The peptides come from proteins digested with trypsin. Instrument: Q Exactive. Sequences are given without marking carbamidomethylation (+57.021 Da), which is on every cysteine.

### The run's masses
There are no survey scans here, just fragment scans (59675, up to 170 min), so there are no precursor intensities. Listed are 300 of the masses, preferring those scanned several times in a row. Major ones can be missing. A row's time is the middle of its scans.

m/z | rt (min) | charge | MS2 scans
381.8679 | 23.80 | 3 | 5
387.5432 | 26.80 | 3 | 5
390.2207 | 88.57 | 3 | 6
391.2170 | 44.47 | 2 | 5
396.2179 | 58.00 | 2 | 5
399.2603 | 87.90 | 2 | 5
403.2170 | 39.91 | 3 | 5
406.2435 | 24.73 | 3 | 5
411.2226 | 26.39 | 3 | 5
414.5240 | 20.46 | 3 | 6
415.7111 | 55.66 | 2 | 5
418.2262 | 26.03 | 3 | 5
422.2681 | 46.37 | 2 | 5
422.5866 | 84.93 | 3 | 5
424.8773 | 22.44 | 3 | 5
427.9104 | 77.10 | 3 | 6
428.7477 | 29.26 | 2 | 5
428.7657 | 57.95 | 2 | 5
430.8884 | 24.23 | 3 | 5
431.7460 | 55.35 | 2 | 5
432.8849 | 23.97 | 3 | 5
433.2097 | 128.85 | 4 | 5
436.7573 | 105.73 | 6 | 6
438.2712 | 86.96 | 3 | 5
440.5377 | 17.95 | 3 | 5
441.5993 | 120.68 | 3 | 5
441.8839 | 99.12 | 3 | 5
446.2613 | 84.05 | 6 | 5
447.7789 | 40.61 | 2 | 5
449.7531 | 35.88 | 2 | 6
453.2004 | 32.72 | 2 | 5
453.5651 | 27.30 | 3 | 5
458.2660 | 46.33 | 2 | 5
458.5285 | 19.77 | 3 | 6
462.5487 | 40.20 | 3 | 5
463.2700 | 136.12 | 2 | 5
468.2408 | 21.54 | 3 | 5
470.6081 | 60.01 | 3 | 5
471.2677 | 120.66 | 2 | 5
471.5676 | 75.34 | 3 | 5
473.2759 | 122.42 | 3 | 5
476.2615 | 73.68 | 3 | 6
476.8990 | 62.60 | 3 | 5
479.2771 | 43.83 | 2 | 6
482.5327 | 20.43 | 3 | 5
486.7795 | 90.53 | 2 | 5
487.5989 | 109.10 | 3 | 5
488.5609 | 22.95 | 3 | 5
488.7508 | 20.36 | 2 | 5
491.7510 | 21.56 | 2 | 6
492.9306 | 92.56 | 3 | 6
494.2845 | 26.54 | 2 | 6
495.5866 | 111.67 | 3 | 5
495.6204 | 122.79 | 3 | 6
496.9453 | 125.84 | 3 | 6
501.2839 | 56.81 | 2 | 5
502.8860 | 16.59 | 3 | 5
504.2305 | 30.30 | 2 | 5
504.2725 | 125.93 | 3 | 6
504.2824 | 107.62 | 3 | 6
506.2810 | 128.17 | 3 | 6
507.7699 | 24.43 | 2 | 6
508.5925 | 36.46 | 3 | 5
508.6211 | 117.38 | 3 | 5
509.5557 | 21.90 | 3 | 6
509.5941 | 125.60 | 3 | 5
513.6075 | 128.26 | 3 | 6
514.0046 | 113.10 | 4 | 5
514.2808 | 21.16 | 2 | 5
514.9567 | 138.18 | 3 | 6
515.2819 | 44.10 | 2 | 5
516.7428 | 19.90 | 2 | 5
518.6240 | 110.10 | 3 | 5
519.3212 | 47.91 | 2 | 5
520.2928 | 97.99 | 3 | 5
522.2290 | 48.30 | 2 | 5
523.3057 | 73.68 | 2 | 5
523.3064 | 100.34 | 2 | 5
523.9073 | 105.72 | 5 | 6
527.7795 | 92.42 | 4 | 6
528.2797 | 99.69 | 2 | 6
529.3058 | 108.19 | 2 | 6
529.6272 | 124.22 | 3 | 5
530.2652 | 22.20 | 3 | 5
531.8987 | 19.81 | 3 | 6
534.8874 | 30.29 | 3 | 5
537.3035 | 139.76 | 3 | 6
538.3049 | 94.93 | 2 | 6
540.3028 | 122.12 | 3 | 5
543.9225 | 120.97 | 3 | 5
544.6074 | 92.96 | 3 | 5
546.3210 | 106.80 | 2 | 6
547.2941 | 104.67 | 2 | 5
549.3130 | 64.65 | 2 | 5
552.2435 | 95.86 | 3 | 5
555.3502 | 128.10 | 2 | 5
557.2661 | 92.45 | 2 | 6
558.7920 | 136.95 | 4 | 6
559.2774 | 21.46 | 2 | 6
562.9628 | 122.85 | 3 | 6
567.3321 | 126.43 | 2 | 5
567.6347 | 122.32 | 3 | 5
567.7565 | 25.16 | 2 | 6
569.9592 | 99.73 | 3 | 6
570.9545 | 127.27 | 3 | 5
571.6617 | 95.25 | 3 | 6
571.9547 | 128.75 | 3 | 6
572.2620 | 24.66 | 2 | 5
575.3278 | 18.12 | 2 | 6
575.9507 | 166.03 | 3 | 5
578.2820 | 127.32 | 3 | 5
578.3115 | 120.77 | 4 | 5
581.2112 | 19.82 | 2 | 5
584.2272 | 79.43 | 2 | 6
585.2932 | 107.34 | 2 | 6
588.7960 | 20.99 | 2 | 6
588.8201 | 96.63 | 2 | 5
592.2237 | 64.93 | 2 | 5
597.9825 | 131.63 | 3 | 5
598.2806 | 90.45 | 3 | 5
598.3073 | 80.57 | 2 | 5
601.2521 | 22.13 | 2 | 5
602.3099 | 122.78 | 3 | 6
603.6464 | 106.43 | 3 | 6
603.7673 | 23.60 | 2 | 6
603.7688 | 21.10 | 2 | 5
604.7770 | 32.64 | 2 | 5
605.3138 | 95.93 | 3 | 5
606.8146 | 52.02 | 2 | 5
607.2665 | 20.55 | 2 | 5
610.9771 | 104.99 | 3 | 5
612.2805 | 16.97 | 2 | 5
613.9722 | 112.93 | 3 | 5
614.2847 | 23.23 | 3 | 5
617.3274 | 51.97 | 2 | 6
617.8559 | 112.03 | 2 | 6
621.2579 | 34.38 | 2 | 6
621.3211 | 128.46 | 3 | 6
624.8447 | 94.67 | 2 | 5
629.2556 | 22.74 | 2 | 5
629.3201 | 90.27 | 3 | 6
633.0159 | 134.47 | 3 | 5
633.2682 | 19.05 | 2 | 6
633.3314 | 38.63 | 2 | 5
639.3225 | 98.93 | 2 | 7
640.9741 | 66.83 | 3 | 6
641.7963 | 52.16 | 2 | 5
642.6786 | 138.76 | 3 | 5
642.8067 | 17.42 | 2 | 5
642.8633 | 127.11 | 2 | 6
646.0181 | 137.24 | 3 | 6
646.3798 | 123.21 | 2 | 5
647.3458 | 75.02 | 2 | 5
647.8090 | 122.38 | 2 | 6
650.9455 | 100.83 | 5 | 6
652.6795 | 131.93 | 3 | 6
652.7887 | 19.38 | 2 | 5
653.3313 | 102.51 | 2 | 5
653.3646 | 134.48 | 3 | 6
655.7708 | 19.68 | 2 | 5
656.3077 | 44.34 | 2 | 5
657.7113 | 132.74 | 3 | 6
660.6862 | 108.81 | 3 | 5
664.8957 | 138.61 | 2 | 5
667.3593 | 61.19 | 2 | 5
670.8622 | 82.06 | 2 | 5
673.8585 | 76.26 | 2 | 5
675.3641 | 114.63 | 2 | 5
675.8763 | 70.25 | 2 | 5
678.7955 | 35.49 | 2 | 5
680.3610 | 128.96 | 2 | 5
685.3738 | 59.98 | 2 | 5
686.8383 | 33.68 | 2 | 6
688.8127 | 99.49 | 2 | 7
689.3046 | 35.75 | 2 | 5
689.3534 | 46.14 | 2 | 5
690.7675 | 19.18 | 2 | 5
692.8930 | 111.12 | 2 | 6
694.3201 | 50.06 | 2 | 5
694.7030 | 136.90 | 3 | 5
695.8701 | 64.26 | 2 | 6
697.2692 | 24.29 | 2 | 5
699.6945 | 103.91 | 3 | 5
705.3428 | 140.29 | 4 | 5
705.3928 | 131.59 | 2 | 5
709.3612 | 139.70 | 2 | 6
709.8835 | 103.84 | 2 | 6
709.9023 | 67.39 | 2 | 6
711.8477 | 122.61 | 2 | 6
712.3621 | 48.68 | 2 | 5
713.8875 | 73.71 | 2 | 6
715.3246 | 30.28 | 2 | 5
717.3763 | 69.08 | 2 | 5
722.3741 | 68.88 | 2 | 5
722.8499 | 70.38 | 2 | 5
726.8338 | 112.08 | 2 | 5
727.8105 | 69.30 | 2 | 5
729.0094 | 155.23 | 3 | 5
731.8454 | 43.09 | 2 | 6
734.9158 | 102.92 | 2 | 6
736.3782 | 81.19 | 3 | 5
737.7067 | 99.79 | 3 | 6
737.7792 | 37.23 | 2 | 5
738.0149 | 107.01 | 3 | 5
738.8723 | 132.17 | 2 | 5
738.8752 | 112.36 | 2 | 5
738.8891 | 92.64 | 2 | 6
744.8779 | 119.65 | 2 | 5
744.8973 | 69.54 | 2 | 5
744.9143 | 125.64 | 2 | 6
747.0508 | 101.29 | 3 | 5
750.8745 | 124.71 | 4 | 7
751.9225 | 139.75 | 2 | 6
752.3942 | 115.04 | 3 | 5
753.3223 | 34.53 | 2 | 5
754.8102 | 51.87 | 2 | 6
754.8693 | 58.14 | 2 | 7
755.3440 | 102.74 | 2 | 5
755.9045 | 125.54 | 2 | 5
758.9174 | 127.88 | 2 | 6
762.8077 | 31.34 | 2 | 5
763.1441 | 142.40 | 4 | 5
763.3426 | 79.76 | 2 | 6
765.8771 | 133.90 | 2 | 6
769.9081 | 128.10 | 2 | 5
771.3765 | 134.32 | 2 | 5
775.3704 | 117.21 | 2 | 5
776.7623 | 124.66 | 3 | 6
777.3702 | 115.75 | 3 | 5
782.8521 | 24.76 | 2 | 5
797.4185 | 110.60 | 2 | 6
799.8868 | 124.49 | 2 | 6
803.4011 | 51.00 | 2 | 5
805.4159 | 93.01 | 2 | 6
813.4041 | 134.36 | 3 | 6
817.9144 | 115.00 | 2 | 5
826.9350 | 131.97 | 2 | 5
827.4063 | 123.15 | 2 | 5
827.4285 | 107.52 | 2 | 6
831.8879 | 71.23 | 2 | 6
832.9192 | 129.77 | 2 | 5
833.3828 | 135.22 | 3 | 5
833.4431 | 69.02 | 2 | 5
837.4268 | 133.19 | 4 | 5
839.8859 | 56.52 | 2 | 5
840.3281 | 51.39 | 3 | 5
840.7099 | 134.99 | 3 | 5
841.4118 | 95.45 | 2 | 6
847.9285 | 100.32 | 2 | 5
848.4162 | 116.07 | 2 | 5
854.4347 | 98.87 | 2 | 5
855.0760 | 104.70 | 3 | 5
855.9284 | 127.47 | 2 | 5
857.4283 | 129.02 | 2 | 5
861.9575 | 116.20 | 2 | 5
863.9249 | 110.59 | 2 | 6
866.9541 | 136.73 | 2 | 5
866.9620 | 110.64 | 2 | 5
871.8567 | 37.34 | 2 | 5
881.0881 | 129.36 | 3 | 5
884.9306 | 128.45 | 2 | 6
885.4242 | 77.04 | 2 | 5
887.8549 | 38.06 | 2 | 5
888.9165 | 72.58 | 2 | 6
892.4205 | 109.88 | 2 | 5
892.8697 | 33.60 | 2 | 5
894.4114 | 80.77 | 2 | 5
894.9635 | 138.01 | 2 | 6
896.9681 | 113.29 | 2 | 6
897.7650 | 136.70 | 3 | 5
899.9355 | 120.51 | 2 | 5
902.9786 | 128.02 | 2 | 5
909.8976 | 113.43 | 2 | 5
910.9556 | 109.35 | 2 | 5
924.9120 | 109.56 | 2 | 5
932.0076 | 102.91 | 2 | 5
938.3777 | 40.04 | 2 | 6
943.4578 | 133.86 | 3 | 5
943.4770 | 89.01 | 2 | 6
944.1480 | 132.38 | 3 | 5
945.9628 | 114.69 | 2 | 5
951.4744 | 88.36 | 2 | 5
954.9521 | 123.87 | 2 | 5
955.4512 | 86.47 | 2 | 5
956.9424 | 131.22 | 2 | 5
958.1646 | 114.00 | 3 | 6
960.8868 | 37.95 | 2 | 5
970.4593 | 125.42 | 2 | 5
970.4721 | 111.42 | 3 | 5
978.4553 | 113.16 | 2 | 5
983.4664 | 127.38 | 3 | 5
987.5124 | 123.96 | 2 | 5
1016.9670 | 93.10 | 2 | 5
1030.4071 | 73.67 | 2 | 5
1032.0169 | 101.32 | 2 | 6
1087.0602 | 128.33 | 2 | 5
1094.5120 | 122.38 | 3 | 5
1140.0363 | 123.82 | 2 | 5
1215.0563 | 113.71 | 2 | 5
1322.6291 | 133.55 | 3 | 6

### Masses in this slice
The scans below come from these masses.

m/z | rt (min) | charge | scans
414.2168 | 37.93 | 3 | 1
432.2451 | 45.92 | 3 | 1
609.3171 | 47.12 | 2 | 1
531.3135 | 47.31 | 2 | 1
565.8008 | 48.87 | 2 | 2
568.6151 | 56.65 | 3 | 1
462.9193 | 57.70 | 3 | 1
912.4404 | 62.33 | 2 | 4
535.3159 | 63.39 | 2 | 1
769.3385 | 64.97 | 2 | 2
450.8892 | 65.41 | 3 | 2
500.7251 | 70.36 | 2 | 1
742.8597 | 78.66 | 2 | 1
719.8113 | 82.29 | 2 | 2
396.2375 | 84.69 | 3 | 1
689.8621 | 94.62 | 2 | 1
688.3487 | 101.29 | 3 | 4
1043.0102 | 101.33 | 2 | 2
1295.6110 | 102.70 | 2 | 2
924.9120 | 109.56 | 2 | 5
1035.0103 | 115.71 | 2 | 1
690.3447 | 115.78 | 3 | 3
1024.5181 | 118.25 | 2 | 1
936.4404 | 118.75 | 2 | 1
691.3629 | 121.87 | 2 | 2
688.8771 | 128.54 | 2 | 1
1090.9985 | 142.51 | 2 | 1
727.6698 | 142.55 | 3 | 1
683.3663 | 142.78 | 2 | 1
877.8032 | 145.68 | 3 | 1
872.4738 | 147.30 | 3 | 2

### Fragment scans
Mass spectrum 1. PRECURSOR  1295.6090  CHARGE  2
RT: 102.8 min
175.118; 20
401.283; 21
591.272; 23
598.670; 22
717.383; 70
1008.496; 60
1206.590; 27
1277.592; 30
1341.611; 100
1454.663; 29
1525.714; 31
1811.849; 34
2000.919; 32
Assigned peaks: 175.118 is y1 +R; 401.283 is y3 +LL; 717.383 is y6 +SND; 1008.496 is y8 +QY; 1341.611 is y11 +AM[+15.9949]D; 1454.663 is y12 +L; 1525.714 is y13 +A; 1811.849 is y16 +ANT; 591.272 is b6
Shortlist:
1. YGVEAASTANTALAM[+15.9949]DQYSNDLLR	probable

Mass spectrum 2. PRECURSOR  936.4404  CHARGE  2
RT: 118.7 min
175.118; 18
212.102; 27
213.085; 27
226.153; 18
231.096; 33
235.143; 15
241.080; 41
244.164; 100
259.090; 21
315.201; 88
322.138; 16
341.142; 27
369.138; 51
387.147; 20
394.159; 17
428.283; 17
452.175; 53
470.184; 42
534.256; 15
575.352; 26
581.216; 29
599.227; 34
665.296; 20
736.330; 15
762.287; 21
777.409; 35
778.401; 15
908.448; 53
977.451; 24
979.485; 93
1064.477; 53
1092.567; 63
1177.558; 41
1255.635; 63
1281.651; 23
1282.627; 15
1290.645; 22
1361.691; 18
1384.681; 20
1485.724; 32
Assigned peaks: no assignments
Shortlist: no confident match

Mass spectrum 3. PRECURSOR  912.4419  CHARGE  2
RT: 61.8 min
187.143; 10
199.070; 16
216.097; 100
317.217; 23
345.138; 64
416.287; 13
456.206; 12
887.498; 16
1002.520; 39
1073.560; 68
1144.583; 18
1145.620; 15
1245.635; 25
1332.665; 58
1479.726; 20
Assigned peaks: 317.217 is y3 +GIK; 416.287 is y4 +V; 887.498 is y8; 1002.520 is y9 +D; 1073.560 is y10 +A; 1144.583 is y11 +A; 1245.635 is y12 +T; 1332.665 is y13 +S; 1479.726 is y14 +F; 216.097 is b2 +SQ; 345.138 is b3 +E; 199.070 is b2-NH3
Shortlist:
1. SQEFSTAADNQTQVGIK	confident

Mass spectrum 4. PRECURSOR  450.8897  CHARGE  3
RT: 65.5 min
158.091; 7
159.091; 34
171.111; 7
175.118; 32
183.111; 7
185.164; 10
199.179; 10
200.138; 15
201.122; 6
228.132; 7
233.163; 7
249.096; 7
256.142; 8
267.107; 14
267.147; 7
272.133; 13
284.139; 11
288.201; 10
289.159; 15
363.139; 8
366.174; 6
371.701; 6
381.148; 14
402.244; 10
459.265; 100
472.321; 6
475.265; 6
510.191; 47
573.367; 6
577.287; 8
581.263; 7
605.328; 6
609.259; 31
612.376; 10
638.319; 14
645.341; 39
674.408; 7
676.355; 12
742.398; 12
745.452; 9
Assigned peaks: 175.118 is y1 +R; 289.159 is y2 +N; 402.244 is y3 +I; 459.265 is y4 +G; 645.341 is y5 +W; 742.398 is y6 +P; 371.701 is y6++; 381.148 is b3 +NEH; 510.191 is b4 +E; 609.259 is b5 +V; 158.091 is y1-NH3; 272.133 is y2-NH3; 363.139 is b3-H2O; 581.263 is a5; 171.111 is internal GI; 200.138 is internal IN-CO; 228.132 is internal IN; 249.096 is internal EH-H2O; 256.142 is internal PW-CO; 267.107 is internal EH; 284.139 is internal PW; 366.174 is internal HEV; 159.091 is imm W
Shortlist:
1. NEHEVPWGINR	confident

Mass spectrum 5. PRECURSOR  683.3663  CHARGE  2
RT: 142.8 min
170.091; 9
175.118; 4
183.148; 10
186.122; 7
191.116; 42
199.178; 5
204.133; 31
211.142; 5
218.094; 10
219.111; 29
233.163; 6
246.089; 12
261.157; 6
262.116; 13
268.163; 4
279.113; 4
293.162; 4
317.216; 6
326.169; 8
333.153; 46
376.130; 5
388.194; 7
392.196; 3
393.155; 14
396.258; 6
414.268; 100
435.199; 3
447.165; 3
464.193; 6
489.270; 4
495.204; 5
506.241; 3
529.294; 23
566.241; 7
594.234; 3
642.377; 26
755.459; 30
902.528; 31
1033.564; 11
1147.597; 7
Assigned peaks: 204.133 is y2 +GK; 317.216 is y3 +I; 414.268 is y4 +P; 529.294 is y5 +D; 642.377 is y6 +L; 755.459 is y7 +I; 902.528 is y8 +F; 1033.564 is y9 +M; 219.111 is b2 +AF; 333.153 is b3 +N; 464.193 is b4 +M; 186.122 is y2-H2O; 396.258 is y4-H2O; 447.165 is b4-NH3; 594.234 is b5-NH3; 191.116 is a2; 183.148 is internal PI-CO; 211.142 is internal PI; 218.094 is internal NM-CO; 233.163 is internal FI-CO; 246.089 is internal NM; 261.157 is internal FI; 262.116 is internal FN; 268.163 is internal PIG; 279.113 is internal MF; 326.169 is internal LDP; 392.196 is internal MFI; 393.155 is internal FNM; 489.270 is internal FILD; 506.241 is internal NMFI
Shortlist:
1. AFNMFILDPIGK	confident

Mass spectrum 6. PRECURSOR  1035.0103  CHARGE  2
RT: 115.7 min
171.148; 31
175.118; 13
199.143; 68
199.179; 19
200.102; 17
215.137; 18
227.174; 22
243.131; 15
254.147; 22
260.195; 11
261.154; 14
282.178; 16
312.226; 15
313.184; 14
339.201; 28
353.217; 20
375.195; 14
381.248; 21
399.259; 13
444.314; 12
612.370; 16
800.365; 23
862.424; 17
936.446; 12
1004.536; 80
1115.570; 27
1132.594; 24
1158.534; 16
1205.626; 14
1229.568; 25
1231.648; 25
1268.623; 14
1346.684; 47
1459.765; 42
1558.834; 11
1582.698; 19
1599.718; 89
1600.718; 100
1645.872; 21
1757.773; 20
Assigned peaks: 261.154 is y2 +NK; 375.195 is y3 +N; 1599.718 is y15; 800.365 is y15++; 1757.773 is y17 +SA; 199.143 is b2 +VV; 312.226 is b3 +I; 399.259 is b4 +S; 862.424 is b9; 1582.698 is y15-NH3; 381.248 is b4-H2O; 171.148 is a2; 1600.718 is y15 13C
Shortlist:
1. VVISAPSADAPMFVMGVNNK with a sodium ion in place of a proton (+21.982 Da) (unlocalised)	possible

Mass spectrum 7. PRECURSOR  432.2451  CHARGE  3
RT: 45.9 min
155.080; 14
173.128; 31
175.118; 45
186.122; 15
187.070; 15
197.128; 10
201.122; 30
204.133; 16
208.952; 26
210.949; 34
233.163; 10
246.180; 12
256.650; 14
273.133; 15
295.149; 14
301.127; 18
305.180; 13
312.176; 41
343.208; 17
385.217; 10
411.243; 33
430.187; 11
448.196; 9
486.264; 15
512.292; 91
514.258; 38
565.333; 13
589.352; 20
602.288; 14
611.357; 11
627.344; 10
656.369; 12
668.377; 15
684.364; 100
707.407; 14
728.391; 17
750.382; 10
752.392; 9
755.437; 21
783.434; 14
Assigned peaks: 175.118 is y1 +R; 312.176 is y2 +H; 411.243 is y3 +V; 512.292 is y4 +T; 256.650 is y4++; 611.357 is y5 +V; 668.377 is y6 +G; 385.217 is b3 +IRD; 514.258 is b4 +E; 627.344 is b5 +L; 684.364 is b6 +G; 783.434 is b7 +V; 295.149 is y2-NH3; 486.264 is a4; 656.369 is a6; 755.437 is a7; 173.128 is internal VT-CO; 201.122 is internal VT
Shortlist:
1. IRDELGVTVHR	confident

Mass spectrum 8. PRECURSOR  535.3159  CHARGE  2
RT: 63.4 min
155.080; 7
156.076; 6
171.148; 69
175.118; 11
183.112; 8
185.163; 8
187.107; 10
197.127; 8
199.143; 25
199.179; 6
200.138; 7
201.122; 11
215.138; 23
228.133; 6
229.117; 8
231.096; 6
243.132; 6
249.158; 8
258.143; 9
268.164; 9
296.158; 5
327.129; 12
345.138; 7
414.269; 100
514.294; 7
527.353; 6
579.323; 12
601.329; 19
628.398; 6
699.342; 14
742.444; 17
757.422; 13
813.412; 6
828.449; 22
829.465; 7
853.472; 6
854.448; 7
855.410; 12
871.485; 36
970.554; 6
Assigned peaks: 414.269 is y4; 527.353 is y5 +I; 628.398 is y6 +T; 742.444 is y7 +N; 871.485 is y8 +E; 970.554 is y9 +V; 199.143 is b2 +VV; 853.472 is y8-H2O; 171.148 is a2; 155.080 is internal PG; 197.127 is internal TI-H2O; 201.122 is internal VE-CO; 215.138 is internal TI; 229.117 is internal VE; 268.164 is internal IPG; 327.129 is internal ENT-H2O; 345.138 is internal ENT
Shortlist:
1. VVENTIPGIK	confident

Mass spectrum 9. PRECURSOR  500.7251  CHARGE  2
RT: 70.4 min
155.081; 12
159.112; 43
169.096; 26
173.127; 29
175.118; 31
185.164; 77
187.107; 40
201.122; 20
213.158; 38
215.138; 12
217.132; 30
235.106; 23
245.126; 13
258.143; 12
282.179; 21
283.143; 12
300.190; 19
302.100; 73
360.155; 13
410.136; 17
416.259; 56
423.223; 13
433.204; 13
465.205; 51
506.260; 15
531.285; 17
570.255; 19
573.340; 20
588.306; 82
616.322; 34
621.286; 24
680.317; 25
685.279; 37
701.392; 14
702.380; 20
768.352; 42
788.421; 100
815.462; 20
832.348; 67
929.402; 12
Assigned peaks: 423.223 is y3 +FEK; 570.255 is y4 +M[+15.9949]; 685.279 is y5 +D; 832.348 is y6 +F; 929.402 is y7 +P; 465.205 is y7++; 169.096 is b2 +AP; 258.143 is y2-H2O; 506.260 is y4-CH4SO; 621.286 is y5-CH4SO; 768.352 is y6-CH4SO; 433.204 is y7-CH4SO++
Shortlist:
1. APFDM[+15.9949]FEK	confident

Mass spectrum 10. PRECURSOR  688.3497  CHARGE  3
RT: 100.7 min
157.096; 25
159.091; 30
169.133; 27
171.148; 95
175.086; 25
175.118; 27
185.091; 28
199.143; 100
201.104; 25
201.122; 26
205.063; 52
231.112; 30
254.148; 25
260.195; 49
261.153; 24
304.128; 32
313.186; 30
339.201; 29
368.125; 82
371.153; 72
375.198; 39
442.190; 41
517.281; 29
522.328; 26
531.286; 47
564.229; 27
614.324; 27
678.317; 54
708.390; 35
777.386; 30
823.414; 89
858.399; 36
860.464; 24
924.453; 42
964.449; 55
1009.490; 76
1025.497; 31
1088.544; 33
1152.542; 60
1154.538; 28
Assigned peaks: 261.153 is y2 +NK; 375.198 is y3 +N; 531.286 is y5 +GV; 678.317 is y6 +M[+15.9949]; 777.386 is y7 +V; 924.453 is y8 +F; 1152.542 is y10 +PM; 199.143 is b2 +VV; 614.324 is y6-CH4SO; 1088.544 is y10-CH4SO; 171.148 is a2; 304.128 is internal VM[+15.9949]G; 371.153 is internal PSAD; 442.190 is internal PSADA
Shortlist:
1. VVISAPSADAPMFVM[+15.9949]GVNNK	probable
Probably mixed in: M[+15.9949]GYWDADYVIK, 2+, precursor 688.81. Ions: 205.063 is b2; 260.195 is y2; 368.125 is b3; 522.328 is y4; 708.390 is y6; 823.414 is y7; 1009.490 is y8

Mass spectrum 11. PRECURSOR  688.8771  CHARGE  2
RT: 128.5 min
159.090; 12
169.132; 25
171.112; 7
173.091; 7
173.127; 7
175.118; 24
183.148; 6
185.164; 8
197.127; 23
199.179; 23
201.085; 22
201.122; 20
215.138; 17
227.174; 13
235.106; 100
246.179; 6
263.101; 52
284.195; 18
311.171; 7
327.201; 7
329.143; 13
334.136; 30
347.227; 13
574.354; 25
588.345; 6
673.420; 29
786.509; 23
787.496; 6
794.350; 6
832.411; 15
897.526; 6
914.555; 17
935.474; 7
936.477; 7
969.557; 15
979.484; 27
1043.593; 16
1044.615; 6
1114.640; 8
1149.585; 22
Assigned peaks: 246.179 is y2 +VK; 347.227 is y3 +T; 574.354 is y5 +NL; 673.420 is y6 +V; 786.509 is y7 +L; 914.555 is y8 +Q; 1043.593 is y9 +E; 1114.640 is y10 +A; 263.101 is b2 +DF; 334.136 is b3 +A; 897.526 is y8-NH3; 235.106 is a2; 173.091 is internal AE-CO; 173.127 is internal TV-CO; 197.127 is internal LT-H2O; 201.085 is internal AE; 201.122 is internal TV; 215.138 is internal LT; 327.201 is internal LVN; 329.143 is internal AEQ
Shortlist:
1. DFAEQLVNLTVK	confident

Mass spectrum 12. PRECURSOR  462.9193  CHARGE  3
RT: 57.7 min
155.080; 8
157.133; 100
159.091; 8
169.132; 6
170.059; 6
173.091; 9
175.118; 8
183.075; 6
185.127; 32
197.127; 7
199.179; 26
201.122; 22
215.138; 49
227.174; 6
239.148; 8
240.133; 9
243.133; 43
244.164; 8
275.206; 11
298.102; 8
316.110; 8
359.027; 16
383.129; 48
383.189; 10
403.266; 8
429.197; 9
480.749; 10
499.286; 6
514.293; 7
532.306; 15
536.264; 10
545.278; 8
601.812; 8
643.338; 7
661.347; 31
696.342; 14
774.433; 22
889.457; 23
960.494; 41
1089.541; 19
Assigned peaks: 275.206 is y2 +KK; 403.266 is y3 +Q; 532.306 is y4 +E; 661.347 is y5 +E; 774.433 is y6 +I; 889.457 is y7 +D; 960.494 is y8 +A; 480.749 is y8++; 1089.541 is y9 +E; 545.278 is y9++; 601.812 is y10++ +I; 185.127 is b2 +AL; 514.293 is y4-H2O; 643.338 is y5-H2O; 536.264 is y9-H2O++; 157.133 is a2; 199.179 is internal LI-CO; 215.138 is internal IE-CO; 227.174 is internal LI; 243.133 is internal IE; 298.102 is internal EAD-H2O; 316.110 is internal EAD; 429.197 is internal IEAD
Shortlist:
1. ALIEADIEEQKK	confident

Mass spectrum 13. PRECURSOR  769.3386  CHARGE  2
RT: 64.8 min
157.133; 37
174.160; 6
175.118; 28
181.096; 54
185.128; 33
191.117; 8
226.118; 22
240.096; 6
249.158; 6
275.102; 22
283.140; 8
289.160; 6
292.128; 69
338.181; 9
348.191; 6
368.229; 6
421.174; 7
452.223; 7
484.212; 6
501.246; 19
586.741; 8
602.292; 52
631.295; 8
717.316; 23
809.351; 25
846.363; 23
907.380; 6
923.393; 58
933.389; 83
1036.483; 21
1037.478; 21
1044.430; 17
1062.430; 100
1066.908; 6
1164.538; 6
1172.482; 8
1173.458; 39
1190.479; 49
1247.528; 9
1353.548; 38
Assigned peaks: 175.118 is y1 +R; 338.181 is y2 +Y; 501.246 is y3 +Y; 602.292 is y4 +T; 717.316 is y5 +D; 846.363 is y6 +E; 933.389 is y7 +S; 1062.430 is y8 +E; 1190.479 is y9 +Q; 1353.548 is y10 +Y; 185.128 is b2 +AL; 348.191 is b3 +Y; 484.212 is y3-NH3; 1044.430 is y8-H2O; 1172.482 is y9-H2O; 1173.458 is y9-NH3; 586.741 is y9-H2O++; 157.133 is a2; 292.128 is internal YQ
Shortlist:
1. ALYQESEDTYYR	probable

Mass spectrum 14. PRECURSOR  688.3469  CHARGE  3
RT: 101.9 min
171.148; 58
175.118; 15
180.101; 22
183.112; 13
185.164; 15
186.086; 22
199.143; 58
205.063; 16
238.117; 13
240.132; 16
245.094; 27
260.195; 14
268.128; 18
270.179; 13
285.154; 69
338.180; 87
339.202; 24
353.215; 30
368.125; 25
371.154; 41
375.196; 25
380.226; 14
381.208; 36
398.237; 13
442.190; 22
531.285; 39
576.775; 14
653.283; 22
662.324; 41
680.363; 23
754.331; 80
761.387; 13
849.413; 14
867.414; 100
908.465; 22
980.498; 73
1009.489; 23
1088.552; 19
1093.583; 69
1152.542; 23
The same precursor as scan 10. A modification may sit on another residue here, which would move the fragments between the two sites. Shared peaks include scan 10's b2, y3, y5 and y10.
Assigned peaks: 375.196 is y3 +NNK; 531.285 is y5 +GV; 662.324 is y6 +M; 761.387 is y7 +V; 908.465 is y8 +F; 1152.542 is y10 +PM[+15.9949]; 576.775 is y10++; 199.143 is b2 +VV; 1088.552 is y10-CH4SO; 171.148 is a2; 371.154 is internal PSAD; 442.190 is internal PSADA
Shortlist:
1. VVISAPSADAPM[+15.9949]FVMGVNNK	probable

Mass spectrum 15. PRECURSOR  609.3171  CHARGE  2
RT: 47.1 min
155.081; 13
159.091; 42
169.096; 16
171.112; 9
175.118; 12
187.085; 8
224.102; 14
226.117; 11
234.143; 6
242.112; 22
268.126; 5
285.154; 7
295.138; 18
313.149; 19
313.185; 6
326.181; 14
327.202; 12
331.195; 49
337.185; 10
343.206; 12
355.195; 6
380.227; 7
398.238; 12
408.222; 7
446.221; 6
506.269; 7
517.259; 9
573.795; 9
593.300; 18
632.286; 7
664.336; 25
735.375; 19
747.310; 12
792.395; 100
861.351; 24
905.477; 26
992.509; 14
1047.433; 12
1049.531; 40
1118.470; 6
Assigned peaks: 175.118 is y1 +R; 343.206 is y3 +PA; 506.269 is y4 +Y; 593.300 is y5 +S; 664.336 is y6 +A; 735.375 is y7 +A; 792.395 is y8 +G; 905.477 is y9 +I; 992.509 is y10 +S; 1049.531 is y11 +G; 573.795 is y12++ +P; 169.096 is b2 +AP; 226.117 is b3 +G; 313.149 is b4 +S; 326.181 is y3-NH3; 295.138 is b4-H2O; 408.222 is b5-H2O; 285.154 is a4; 155.081 is internal PG; 171.112 is internal IG; 224.102 is internal PGS-H2O; 242.112 is internal PGS; 313.185 is internal IGAA; 355.195 is internal PGSI
Shortlist:
1. APGSIGAASYPAR	confident

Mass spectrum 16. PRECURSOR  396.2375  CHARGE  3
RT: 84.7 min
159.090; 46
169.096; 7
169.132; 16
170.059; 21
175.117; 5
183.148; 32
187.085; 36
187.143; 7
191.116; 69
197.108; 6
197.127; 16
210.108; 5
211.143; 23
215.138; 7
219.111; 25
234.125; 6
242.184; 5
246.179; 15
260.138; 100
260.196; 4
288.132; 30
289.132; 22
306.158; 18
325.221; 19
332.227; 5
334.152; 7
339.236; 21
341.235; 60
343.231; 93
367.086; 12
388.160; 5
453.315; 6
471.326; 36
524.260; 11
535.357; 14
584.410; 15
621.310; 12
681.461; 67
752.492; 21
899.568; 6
Assigned peaks: 246.179 is y2 +VK; 343.231 is y3 +P; 471.326 is y4 +K; 584.410 is y5 +I; 681.461 is y6 +P; 341.235 is y6++; 752.492 is y7 +A; 899.568 is y8 +F; 288.132 is b2 +TW; 325.221 is y3-H2O; 453.315 is y4-H2O; 260.138 is a2; 169.096 is internal AP; 169.132 is internal PV-CO; 183.148 is internal PI-CO; 191.116 is internal FA-CO; 197.127 is internal PV; 211.143 is internal PI; 219.111 is internal FA; 242.184 is internal IK; 306.158 is internal WF-CO; 334.152 is internal WF; 339.236 is internal PIK; 535.357 is internal PIKPV; 159.090 is imm W
Shortlist:
1. TWFAPIKPVK	confident

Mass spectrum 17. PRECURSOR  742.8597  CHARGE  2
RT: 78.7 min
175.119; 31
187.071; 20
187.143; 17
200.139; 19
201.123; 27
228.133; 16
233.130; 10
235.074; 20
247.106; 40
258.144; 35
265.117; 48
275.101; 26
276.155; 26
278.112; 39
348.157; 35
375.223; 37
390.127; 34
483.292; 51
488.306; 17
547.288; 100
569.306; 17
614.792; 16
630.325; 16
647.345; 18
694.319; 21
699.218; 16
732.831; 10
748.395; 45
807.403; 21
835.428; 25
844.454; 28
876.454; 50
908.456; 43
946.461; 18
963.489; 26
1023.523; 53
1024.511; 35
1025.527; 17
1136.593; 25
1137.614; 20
Assigned peaks: 547.288 is y5; 694.319 is y6 +M[+15.9949]; 807.403 is y7 +L; 908.456 is y8 +T; 187.071 is b2 +GE; 483.292 is y5-CH4SO; 630.325 is y6-CH4SO; 844.454 is y8-CH4SO
Shortlist:
1. GEYNLTLM[+15.9949]PGM[+15.9949]VK	probable

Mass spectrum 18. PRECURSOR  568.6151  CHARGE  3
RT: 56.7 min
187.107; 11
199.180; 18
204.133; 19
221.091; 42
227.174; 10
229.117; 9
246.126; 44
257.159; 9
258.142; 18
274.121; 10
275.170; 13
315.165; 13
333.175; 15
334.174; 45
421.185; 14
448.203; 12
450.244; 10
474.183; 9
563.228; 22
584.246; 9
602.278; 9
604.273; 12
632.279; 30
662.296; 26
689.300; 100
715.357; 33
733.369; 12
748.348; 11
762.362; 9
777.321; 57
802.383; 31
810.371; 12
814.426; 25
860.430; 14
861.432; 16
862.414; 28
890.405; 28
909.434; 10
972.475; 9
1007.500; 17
Assigned peaks: no assignments
Shortlist: unknown

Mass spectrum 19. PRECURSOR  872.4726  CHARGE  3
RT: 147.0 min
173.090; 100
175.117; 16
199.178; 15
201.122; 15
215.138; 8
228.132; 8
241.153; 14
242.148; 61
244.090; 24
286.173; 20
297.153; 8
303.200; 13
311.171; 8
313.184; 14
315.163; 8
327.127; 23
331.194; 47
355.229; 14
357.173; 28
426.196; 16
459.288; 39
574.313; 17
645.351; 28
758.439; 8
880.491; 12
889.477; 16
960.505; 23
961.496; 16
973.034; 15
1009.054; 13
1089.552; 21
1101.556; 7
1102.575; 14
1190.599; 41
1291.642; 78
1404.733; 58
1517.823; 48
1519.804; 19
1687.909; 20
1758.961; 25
Assigned peaks: 331.194 is y3 +PSK; 459.288 is y4 +K; 574.313 is y5 +D; 645.351 is y6 +A; 758.439 is y7 +I; 889.477 is y8 +M; 960.505 is y9 +A; 1089.552 is y10 +E; 1190.599 is y11 +T; 1291.642 is y12 +T; 1404.733 is y13 +I; 1517.823 is y14 +L; 1687.909 is y16 +GL; 1758.961 is y17 +A; 973.034 is y19++ +SV; 173.090 is b2 +TA; 286.173 is b3 +L; 313.184 is y3-H2O; 215.138 is internal IT; 228.132 is internal VAG; 242.148 is internal LQ; 244.090 is internal QD; 315.163 is internal ADK; 355.229 is internal AGLL; 357.173 is internal LQD
Shortlist:
1. TALQDAASVAGLLITTEAMIADKPSK	confident

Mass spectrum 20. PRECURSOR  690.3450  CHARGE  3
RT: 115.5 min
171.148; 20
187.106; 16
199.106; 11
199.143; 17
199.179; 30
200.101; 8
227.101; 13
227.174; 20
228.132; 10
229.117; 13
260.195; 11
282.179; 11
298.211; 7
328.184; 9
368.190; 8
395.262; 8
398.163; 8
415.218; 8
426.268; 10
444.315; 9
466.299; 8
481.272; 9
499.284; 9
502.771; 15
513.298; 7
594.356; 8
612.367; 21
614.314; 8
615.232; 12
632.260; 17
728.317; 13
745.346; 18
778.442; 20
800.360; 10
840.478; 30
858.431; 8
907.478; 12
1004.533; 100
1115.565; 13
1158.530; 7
Assigned peaks: 800.360 is y15++; 199.143 is b2 +VV; 171.148 is a2
Shortlist:
1. VVISAPSADAPMFVMGVNNK with a sodium ion in place of a proton (+21.982 Da); the site is not settled	unlikely

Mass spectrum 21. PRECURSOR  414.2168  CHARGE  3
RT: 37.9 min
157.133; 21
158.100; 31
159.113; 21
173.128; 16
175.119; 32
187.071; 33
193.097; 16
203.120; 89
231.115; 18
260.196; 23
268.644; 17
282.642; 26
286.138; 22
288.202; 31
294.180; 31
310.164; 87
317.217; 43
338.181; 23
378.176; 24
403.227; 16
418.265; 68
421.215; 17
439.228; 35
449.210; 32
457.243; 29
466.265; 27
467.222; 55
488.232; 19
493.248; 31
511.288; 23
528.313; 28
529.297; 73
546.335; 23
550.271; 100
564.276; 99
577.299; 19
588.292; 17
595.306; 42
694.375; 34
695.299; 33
Assigned peaks: 260.196 is y2 +LK; 317.217 is y3 +G; 159.113 is y3++; 418.265 is y4 +T; 577.299 is y10++; 467.222 is b4; 564.276 is b5 +P; 282.642 is b5++; 528.313 is y5-H2O; 529.297 is y5-NH3; 449.210 is b4-H2O; 439.228 is a4; 378.176 is internal HE[+14.0157]P
Shortlist:
1. SVHE[+14.0157]PMQTGLK	possible

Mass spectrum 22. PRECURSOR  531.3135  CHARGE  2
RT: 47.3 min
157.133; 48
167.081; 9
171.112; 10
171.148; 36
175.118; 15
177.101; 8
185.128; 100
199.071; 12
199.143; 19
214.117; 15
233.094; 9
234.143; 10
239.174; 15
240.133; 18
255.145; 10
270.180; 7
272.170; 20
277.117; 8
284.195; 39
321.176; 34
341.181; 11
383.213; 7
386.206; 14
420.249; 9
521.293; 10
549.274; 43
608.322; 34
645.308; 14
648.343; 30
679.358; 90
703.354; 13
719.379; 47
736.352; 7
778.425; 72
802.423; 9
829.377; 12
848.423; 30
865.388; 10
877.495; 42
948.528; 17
Assigned peaks: 234.143 is y2 +SK; 321.176 is y3 +S; 521.293 is y5 +TV; 608.322 is y6 +S; 679.358 is y7 +A; 778.425 is y8 +V; 877.495 is y9 +V; 948.528 is y10 +A; 185.128 is b2 +LA; 284.195 is b3 +V; 157.133 is a2; 171.112 is internal AV; 171.148 is internal VV-CO; 199.143 is internal VV; 270.180 is internal AVV
Shortlist:
1. LAVVASTVSSK	confident
Probably mixed in: GGVEAVYNPR, 2+, precursor 531.27. Ions: 175.118 is y1; 214.117 is b3; 272.170 is y2; 549.274 is y4; 648.343 is y5; 719.379 is y6; 848.423 is y7

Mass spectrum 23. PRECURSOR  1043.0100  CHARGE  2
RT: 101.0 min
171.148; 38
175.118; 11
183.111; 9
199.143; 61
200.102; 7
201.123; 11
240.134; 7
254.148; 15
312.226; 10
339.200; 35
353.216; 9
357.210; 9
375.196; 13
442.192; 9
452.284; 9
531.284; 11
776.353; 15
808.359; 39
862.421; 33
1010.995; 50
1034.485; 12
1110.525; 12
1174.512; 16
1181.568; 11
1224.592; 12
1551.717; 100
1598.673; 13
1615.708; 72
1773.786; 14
Assigned peaks: 375.196 is y3 +NNK; 531.284 is y5 +GV; 1615.708 is y15; 808.359 is y15++; 1773.786 is y17 +SA; 199.143 is b2 +VV; 312.226 is b3 +I; 862.421 is b9; 1551.717 is y15-CH4SO; 1598.673 is y15-NH3; 452.284 is b5-H2O; 171.148 is a2; 1034.485 is parent-NH3++; 183.111 is internal IS-H2O; 201.123 is internal IS
Shortlist:
1. VVISAPSADAPMFVM[+15.9949]GVNNK + a sodium ion in place of a proton (+21.982 Da) (site open)	unlikely
2. VVISAPSADAPM[+15.9949]FVMGVNNK plus a sodium ion in place of a proton (+21.982 Da), site not determined	unlikely
These differ only in where the modification sits.

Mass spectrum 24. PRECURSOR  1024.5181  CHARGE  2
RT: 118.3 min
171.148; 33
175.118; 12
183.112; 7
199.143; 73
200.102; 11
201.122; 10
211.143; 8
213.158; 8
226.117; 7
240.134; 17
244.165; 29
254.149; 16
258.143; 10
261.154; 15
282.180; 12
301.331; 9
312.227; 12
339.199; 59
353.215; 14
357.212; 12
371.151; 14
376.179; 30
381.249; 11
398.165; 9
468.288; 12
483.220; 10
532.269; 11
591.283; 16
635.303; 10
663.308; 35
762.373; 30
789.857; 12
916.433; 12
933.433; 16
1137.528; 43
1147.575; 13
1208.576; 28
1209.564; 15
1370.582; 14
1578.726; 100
Against scan 10, this peptide measures about 15.01 Da lighter. Recurring here: that scan's b2 and y2. Moved by the same mass: scan 10's y6 to 663.308, y7 to 762.373, y10 to 1137.528.
Assigned peaks: 261.154 is y2 +NK; 376.179 is y3 +N[+0.9840]; 532.269 is y5 +GV; 663.308 is y6 +M; 762.373 is y7 +V; 1137.528 is y10 +PMF; 1208.576 is y11 +A; 1578.726 is y15; 789.857 is y15++; 199.143 is b2 +VV; 312.227 is b3 +I; 916.433 is y18-H2O++; 381.249 is b4-H2O; 171.148 is a2; 183.112 is internal IS-H2O; 201.122 is internal IS; 213.158 is internal VI; 371.151 is internal PSAD
Shortlist:
1. VVISAPSADAPMFVMGVN[+0.9840]NK	probable

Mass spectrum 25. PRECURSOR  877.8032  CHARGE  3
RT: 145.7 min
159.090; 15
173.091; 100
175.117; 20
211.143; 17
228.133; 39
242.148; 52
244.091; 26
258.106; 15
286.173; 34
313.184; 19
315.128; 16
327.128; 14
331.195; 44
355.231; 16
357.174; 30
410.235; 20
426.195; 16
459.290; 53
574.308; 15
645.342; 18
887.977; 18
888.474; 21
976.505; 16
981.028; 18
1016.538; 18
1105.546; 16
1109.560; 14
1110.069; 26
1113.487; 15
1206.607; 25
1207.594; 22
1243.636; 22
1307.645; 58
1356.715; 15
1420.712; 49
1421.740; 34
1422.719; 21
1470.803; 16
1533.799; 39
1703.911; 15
Compared with scan 19, the neutral mass is about 15.99 Da heavier. Recurring here: that scan's b2, b3, y3, y4 and y5. Moved by the same mass: scan 19's y9 to 976.505, y10 to 1105.546, y12 to 1307.645, y13 to 1420.712, y14 to 1533.799.
Assigned peaks: 331.195 is y3 +PSK; 459.290 is y4 +K; 574.308 is y5 +D; 976.505 is y9; 1105.546 is y10 +E; 1307.645 is y12 +TT; 1420.712 is y13 +I; 1533.799 is y14 +L; 1703.911 is y16 +GL; 887.977 is y17++ +A; 981.028 is y19++ +SV; 1016.538 is y20++ +A; 173.091 is b2 +TA; 286.173 is b3 +L; 313.184 is y3-H2O; 1243.636 is y12-CH4SO; 228.133 is internal VAG; 242.148 is internal LQ; 244.091 is internal QD; 258.106 is internal DAA; 315.128 is internal QDA; 355.231 is internal AGLL; 357.174 is internal LQD; 888.474 is y17++ 13C
Shortlist:
1. TALQDAASVAGLLITTEAM[+15.9949]IADKPSK	confident

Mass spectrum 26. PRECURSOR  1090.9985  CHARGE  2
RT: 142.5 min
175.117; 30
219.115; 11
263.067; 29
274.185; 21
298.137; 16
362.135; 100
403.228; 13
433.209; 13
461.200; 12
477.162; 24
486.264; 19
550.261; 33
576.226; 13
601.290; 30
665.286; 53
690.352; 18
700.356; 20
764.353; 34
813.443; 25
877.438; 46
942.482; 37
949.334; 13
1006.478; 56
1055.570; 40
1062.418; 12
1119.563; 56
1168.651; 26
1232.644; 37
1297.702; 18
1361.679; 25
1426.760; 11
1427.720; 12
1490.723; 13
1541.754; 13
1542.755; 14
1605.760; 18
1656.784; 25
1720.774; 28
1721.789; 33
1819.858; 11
Assigned peaks: 175.117 is y1 +R; 274.185 is y2 +V; 403.228 is y3 +E; 550.261 is y4 +M[+15.9949]; 665.286 is y5 +D; 764.353 is y6 +V; 877.438 is y7 +L; 1006.478 is y8 +E; 1119.563 is y9 +L; 1232.644 is y10 +L; 1361.679 is y11 +E; 1490.723 is y12 +E; 1605.760 is y13 +D; 1720.774 is y14 +D; 1819.858 is y15 +V; 362.135 is b3 +VDM[+15.9949]; 461.200 is b4 +V; 576.226 is b5 +D; 949.334 is b8 +DEE; 1062.418 is b9 +L; 486.264 is y4-CH4SO; 601.290 is y5-CH4SO; 700.356 is y6-CH4SO; 813.443 is y7-CH4SO; 942.482 is y8-CH4SO; 1055.570 is y9-CH4SO; 1168.651 is y10-CH4SO; 1541.754 is y13-CH4SO; 1656.784 is y14-CH4SO; 298.137 is b3-CH4SO; 433.209 is a4; 263.067 is internal DM[+15.9949]; 477.162 is internal DM[+15.9949]VD; 1542.755 is y13-CH4SO 13C; 1721.789 is y14 13C
Shortlist:
1. VDM[+15.9949]VDDEELLELVDM[+15.9949]EVR	confident

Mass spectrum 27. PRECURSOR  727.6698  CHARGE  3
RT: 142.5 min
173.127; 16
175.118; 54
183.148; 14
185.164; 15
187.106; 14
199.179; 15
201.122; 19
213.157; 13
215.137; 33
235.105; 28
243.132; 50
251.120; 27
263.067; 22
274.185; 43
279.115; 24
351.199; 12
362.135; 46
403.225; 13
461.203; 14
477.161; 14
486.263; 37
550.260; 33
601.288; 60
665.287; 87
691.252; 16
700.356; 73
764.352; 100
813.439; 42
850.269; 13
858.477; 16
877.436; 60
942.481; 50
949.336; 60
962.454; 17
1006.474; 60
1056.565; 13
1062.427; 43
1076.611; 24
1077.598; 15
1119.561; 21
Same neutral mass as scan 26, in a different charge state and at about the same time. Recurring here: that scan's y2, y3, y4, y5, y6, y7, y8 and y9.
Assigned peaks: 175.118 is y1 +R; 274.185 is y2 +V; 403.225 is y3 +E; 550.260 is y4 +M[+15.9949]; 665.287 is y5 +D; 764.352 is y6 +V; 877.436 is y7 +L; 1006.474 is y8 +E; 1119.561 is y9 +L; 362.135 is b3 +VDM[+15.9949]; 461.203 is b4 +V; 691.252 is b6 +DD; 949.336 is b8 +EE; 1062.427 is b9 +L; 486.263 is y4-CH4SO; 601.288 is y5-CH4SO; 700.356 is y6-CH4SO; 813.439 is y7-CH4SO; 942.481 is y8-CH4SO; 187.106 is a2; 185.164 is internal LV-CO; 213.157 is internal LV; 215.137 is internal EL-CO; 243.132 is internal EL; 263.067 is internal DM[+15.9949]; 477.161 is internal DM[+15.9949]VD
Shortlist:
1. VDM[+15.9949]VDDEELLELVDM[+15.9949]EVR	confident

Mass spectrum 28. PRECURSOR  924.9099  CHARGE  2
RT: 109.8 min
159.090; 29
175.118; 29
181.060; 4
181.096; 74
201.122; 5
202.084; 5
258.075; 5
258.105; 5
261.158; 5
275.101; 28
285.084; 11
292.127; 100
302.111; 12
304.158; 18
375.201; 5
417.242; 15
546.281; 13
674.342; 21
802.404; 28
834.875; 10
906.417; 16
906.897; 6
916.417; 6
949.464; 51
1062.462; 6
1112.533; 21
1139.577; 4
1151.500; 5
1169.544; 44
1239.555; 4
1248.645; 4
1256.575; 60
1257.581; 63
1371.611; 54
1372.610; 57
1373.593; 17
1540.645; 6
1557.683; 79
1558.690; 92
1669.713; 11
Assigned peaks: 175.118 is y1 +R; 304.158 is y2 +E; 417.242 is y3 +I; 546.281 is y4 +E; 674.342 is y5 +Q; 802.404 is y6 +Q; 949.464 is y7 +F; 1112.533 is y8 +Y; 1169.544 is y9 +G; 1256.575 is y10 +S; 1371.611 is y11 +D; 1557.683 is y12 +W; 292.127 is b2 +YQ; 1239.555 is y10-NH3; 1540.645 is y12-NH3; 834.875 is y13-NH3++; 275.101 is b2-NH3; 258.105 is internal QE; 302.111 is internal WD; 159.090 is imm W; 1257.581 is y10 13C; 1372.610 is y11 13C; 1558.690 is y12 13C
Shortlist:
1. YQWDSGYFQQEIER	confident

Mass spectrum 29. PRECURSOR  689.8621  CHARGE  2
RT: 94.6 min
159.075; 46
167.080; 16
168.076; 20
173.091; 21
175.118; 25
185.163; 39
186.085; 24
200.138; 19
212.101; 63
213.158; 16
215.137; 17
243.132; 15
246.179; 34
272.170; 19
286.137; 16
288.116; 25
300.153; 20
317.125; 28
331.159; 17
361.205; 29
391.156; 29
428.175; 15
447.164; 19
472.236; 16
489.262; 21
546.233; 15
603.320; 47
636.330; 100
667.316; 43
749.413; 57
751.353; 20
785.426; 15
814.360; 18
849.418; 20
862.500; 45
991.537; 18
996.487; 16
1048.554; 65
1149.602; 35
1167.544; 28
Assigned peaks: 246.179 is y2 +VK; 361.205 is y3 +D; 489.262 is y4 +Q; 636.330 is y5 +F; 749.413 is y6 +I; 862.500 is y7 +L; 991.537 is y8 +E; 1048.554 is y9 +G; 1149.602 is y10 +T; 159.075 is b2 +AS; 331.159 is b4 +AT; 472.236 is y4-NH3; 212.101 is b3-H2O; 173.091 is internal AT; 215.137 is internal EL-CO; 243.132 is internal EL; 288.116 is internal TGE; 300.153 is internal GEL; 391.156 is internal FQD
Shortlist:
1. ASATGELIFQDVK	confident

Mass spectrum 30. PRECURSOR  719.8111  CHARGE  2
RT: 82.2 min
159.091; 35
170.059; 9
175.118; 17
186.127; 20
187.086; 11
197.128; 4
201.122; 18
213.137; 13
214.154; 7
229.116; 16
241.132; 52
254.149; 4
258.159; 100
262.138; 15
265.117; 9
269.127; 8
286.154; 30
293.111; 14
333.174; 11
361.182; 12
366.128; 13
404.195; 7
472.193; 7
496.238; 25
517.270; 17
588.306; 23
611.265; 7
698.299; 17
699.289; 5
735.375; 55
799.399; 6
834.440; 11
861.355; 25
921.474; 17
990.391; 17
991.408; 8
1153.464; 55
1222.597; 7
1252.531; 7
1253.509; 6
Assigned peaks: 262.138 is y2 +DK; 333.174 is y3 +A; 496.238 is y4 +Y; 611.265 is y5 +D; 698.299 is y6 +S; 861.355 is y7 +Y; 990.391 is y8 +E; 1153.464 is y9 +Y; 1252.531 is y10 +V; 286.154 is b2 +WV; 258.159 is a2; 265.117 is internal YE-CO; 293.111 is internal YE; 366.128 is internal YSD; 159.091 is imm W
Shortlist:
1. WVYEYSDYADK	confident

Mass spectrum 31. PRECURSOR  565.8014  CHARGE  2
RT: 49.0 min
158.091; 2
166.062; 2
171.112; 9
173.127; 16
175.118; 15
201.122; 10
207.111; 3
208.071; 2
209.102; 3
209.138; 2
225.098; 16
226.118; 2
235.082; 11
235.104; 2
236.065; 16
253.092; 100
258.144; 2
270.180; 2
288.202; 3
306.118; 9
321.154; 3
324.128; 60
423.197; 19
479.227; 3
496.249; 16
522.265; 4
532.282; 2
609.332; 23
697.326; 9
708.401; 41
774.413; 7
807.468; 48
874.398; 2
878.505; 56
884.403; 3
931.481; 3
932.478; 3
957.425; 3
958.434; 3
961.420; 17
Assigned peaks: no assignments
Shortlist: no reliable match

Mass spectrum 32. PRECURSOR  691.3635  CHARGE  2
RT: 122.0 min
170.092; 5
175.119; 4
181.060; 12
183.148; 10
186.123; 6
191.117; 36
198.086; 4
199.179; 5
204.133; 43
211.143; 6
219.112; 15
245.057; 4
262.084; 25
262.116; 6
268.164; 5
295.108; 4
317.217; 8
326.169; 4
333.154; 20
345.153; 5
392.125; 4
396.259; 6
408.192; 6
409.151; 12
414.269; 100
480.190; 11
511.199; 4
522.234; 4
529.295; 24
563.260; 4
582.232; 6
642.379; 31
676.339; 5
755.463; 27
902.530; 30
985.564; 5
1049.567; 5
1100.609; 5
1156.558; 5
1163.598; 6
Compared with scan 5, this peptide measures about 15.99 Da heavier. The peaks in common include scan 5's b3, y2, y3, y4, y5, y6, y7 and y8. Moved by the same mass: scan 5's b4 to 480.190, y9 to 1049.567.
Assigned peaks: 204.133 is y2 +GK; 317.217 is y3 +I; 414.269 is y4 +P; 529.295 is y5 +D; 642.379 is y6 +L; 755.463 is y7 +I; 902.530 is y8 +F; 1049.567 is y9 +M[+15.9949]; 1163.598 is y10 +N; 219.112 is b2 +AF; 333.154 is b3 +N; 480.190 is b4 +M[+15.9949]; 186.123 is y2-H2O; 396.259 is y4-H2O; 985.564 is y9-CH4SO; 563.260 is b5-CH4SO; 676.339 is b6-CH4SO; 191.117 is a2; 183.148 is internal PI-CO; 211.143 is internal PI; 262.084 is internal NM[+15.9949]; 262.116 is internal FN; 268.164 is internal PIG; 295.108 is internal M[+15.9949]F; 326.169 is internal LDP; 408.192 is internal M[+15.9949]FI; 409.151 is internal FNM[+15.9949]; 522.234 is internal NM[+15.9949]FI
Shortlist:
1. AFNM[+15.9949]FILDPIGK	confident

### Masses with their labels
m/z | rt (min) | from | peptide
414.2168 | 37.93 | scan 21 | SVHE[+14.0157]PMQTGLK (only a guess)
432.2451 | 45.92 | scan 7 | IRDELGVTVHR
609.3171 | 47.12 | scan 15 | APGSIGAASYPAR
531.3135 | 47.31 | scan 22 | LAVVASTVSSK
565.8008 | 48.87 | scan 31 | unlabelled
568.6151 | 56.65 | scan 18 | unlabelled
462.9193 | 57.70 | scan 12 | ALIEADIEEQKK
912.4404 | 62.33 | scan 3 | SQEFSTAADNQTQVGIK
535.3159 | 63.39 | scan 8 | VVENTIPGIK
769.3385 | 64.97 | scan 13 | ALYQESEDTYYR
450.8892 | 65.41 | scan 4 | NEHEVPWGINR
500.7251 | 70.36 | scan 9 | APFDM[+15.9949]FEK
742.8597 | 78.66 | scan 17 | GEYNLTLM[+15.9949]PGM[+15.9949]VK
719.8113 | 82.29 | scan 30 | WVYEYSDYADK
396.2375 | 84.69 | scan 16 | TWFAPIKPVK
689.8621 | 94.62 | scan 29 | ASATGELIFQDVK
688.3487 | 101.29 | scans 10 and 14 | VVISAPSADAPMFVM[+15.9949]GVNNK
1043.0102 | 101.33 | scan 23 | VVISAPSADAPMFVM[+15.9949]GVNNK + a sodium ion in place of a proton (+21.982 Da) (site open) (only a guess)
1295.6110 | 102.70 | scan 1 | YGVEAASTANTALAM[+15.9949]DQYSNDLLR
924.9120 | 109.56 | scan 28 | YQWDSGYFQQEIER
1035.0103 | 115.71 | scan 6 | VVISAPSADAPMFVMGVNNK + a sodium ion in place of a proton (+21.982 Da) (site open) (only a guess)
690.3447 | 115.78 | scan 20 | VVISAPSADAPMFVMGVNNK and a sodium ion in place of a proton (+21.982 Da), position not fixed by the fragments (only a guess)
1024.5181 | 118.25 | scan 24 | VVISAPSADAPMFVMGVN[+0.9840]NK
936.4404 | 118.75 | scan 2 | unlabelled
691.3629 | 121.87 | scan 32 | AFNM[+15.9949]FILDPIGK
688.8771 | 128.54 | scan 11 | DFAEQLVNLTVK
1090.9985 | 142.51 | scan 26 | VDM[+15.9949]VDDEELLELVDM[+15.9949]EVR
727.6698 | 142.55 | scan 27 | VDM[+15.9949]VDDEELLELVDM[+15.9949]EVR
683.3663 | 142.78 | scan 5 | AFNMFILDPIGK
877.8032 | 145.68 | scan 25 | TALQDAASVAGLLITTEAM[+15.9949]IADKPSK
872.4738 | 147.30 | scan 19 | TALQDAASVAGLLITTEAMIADKPSK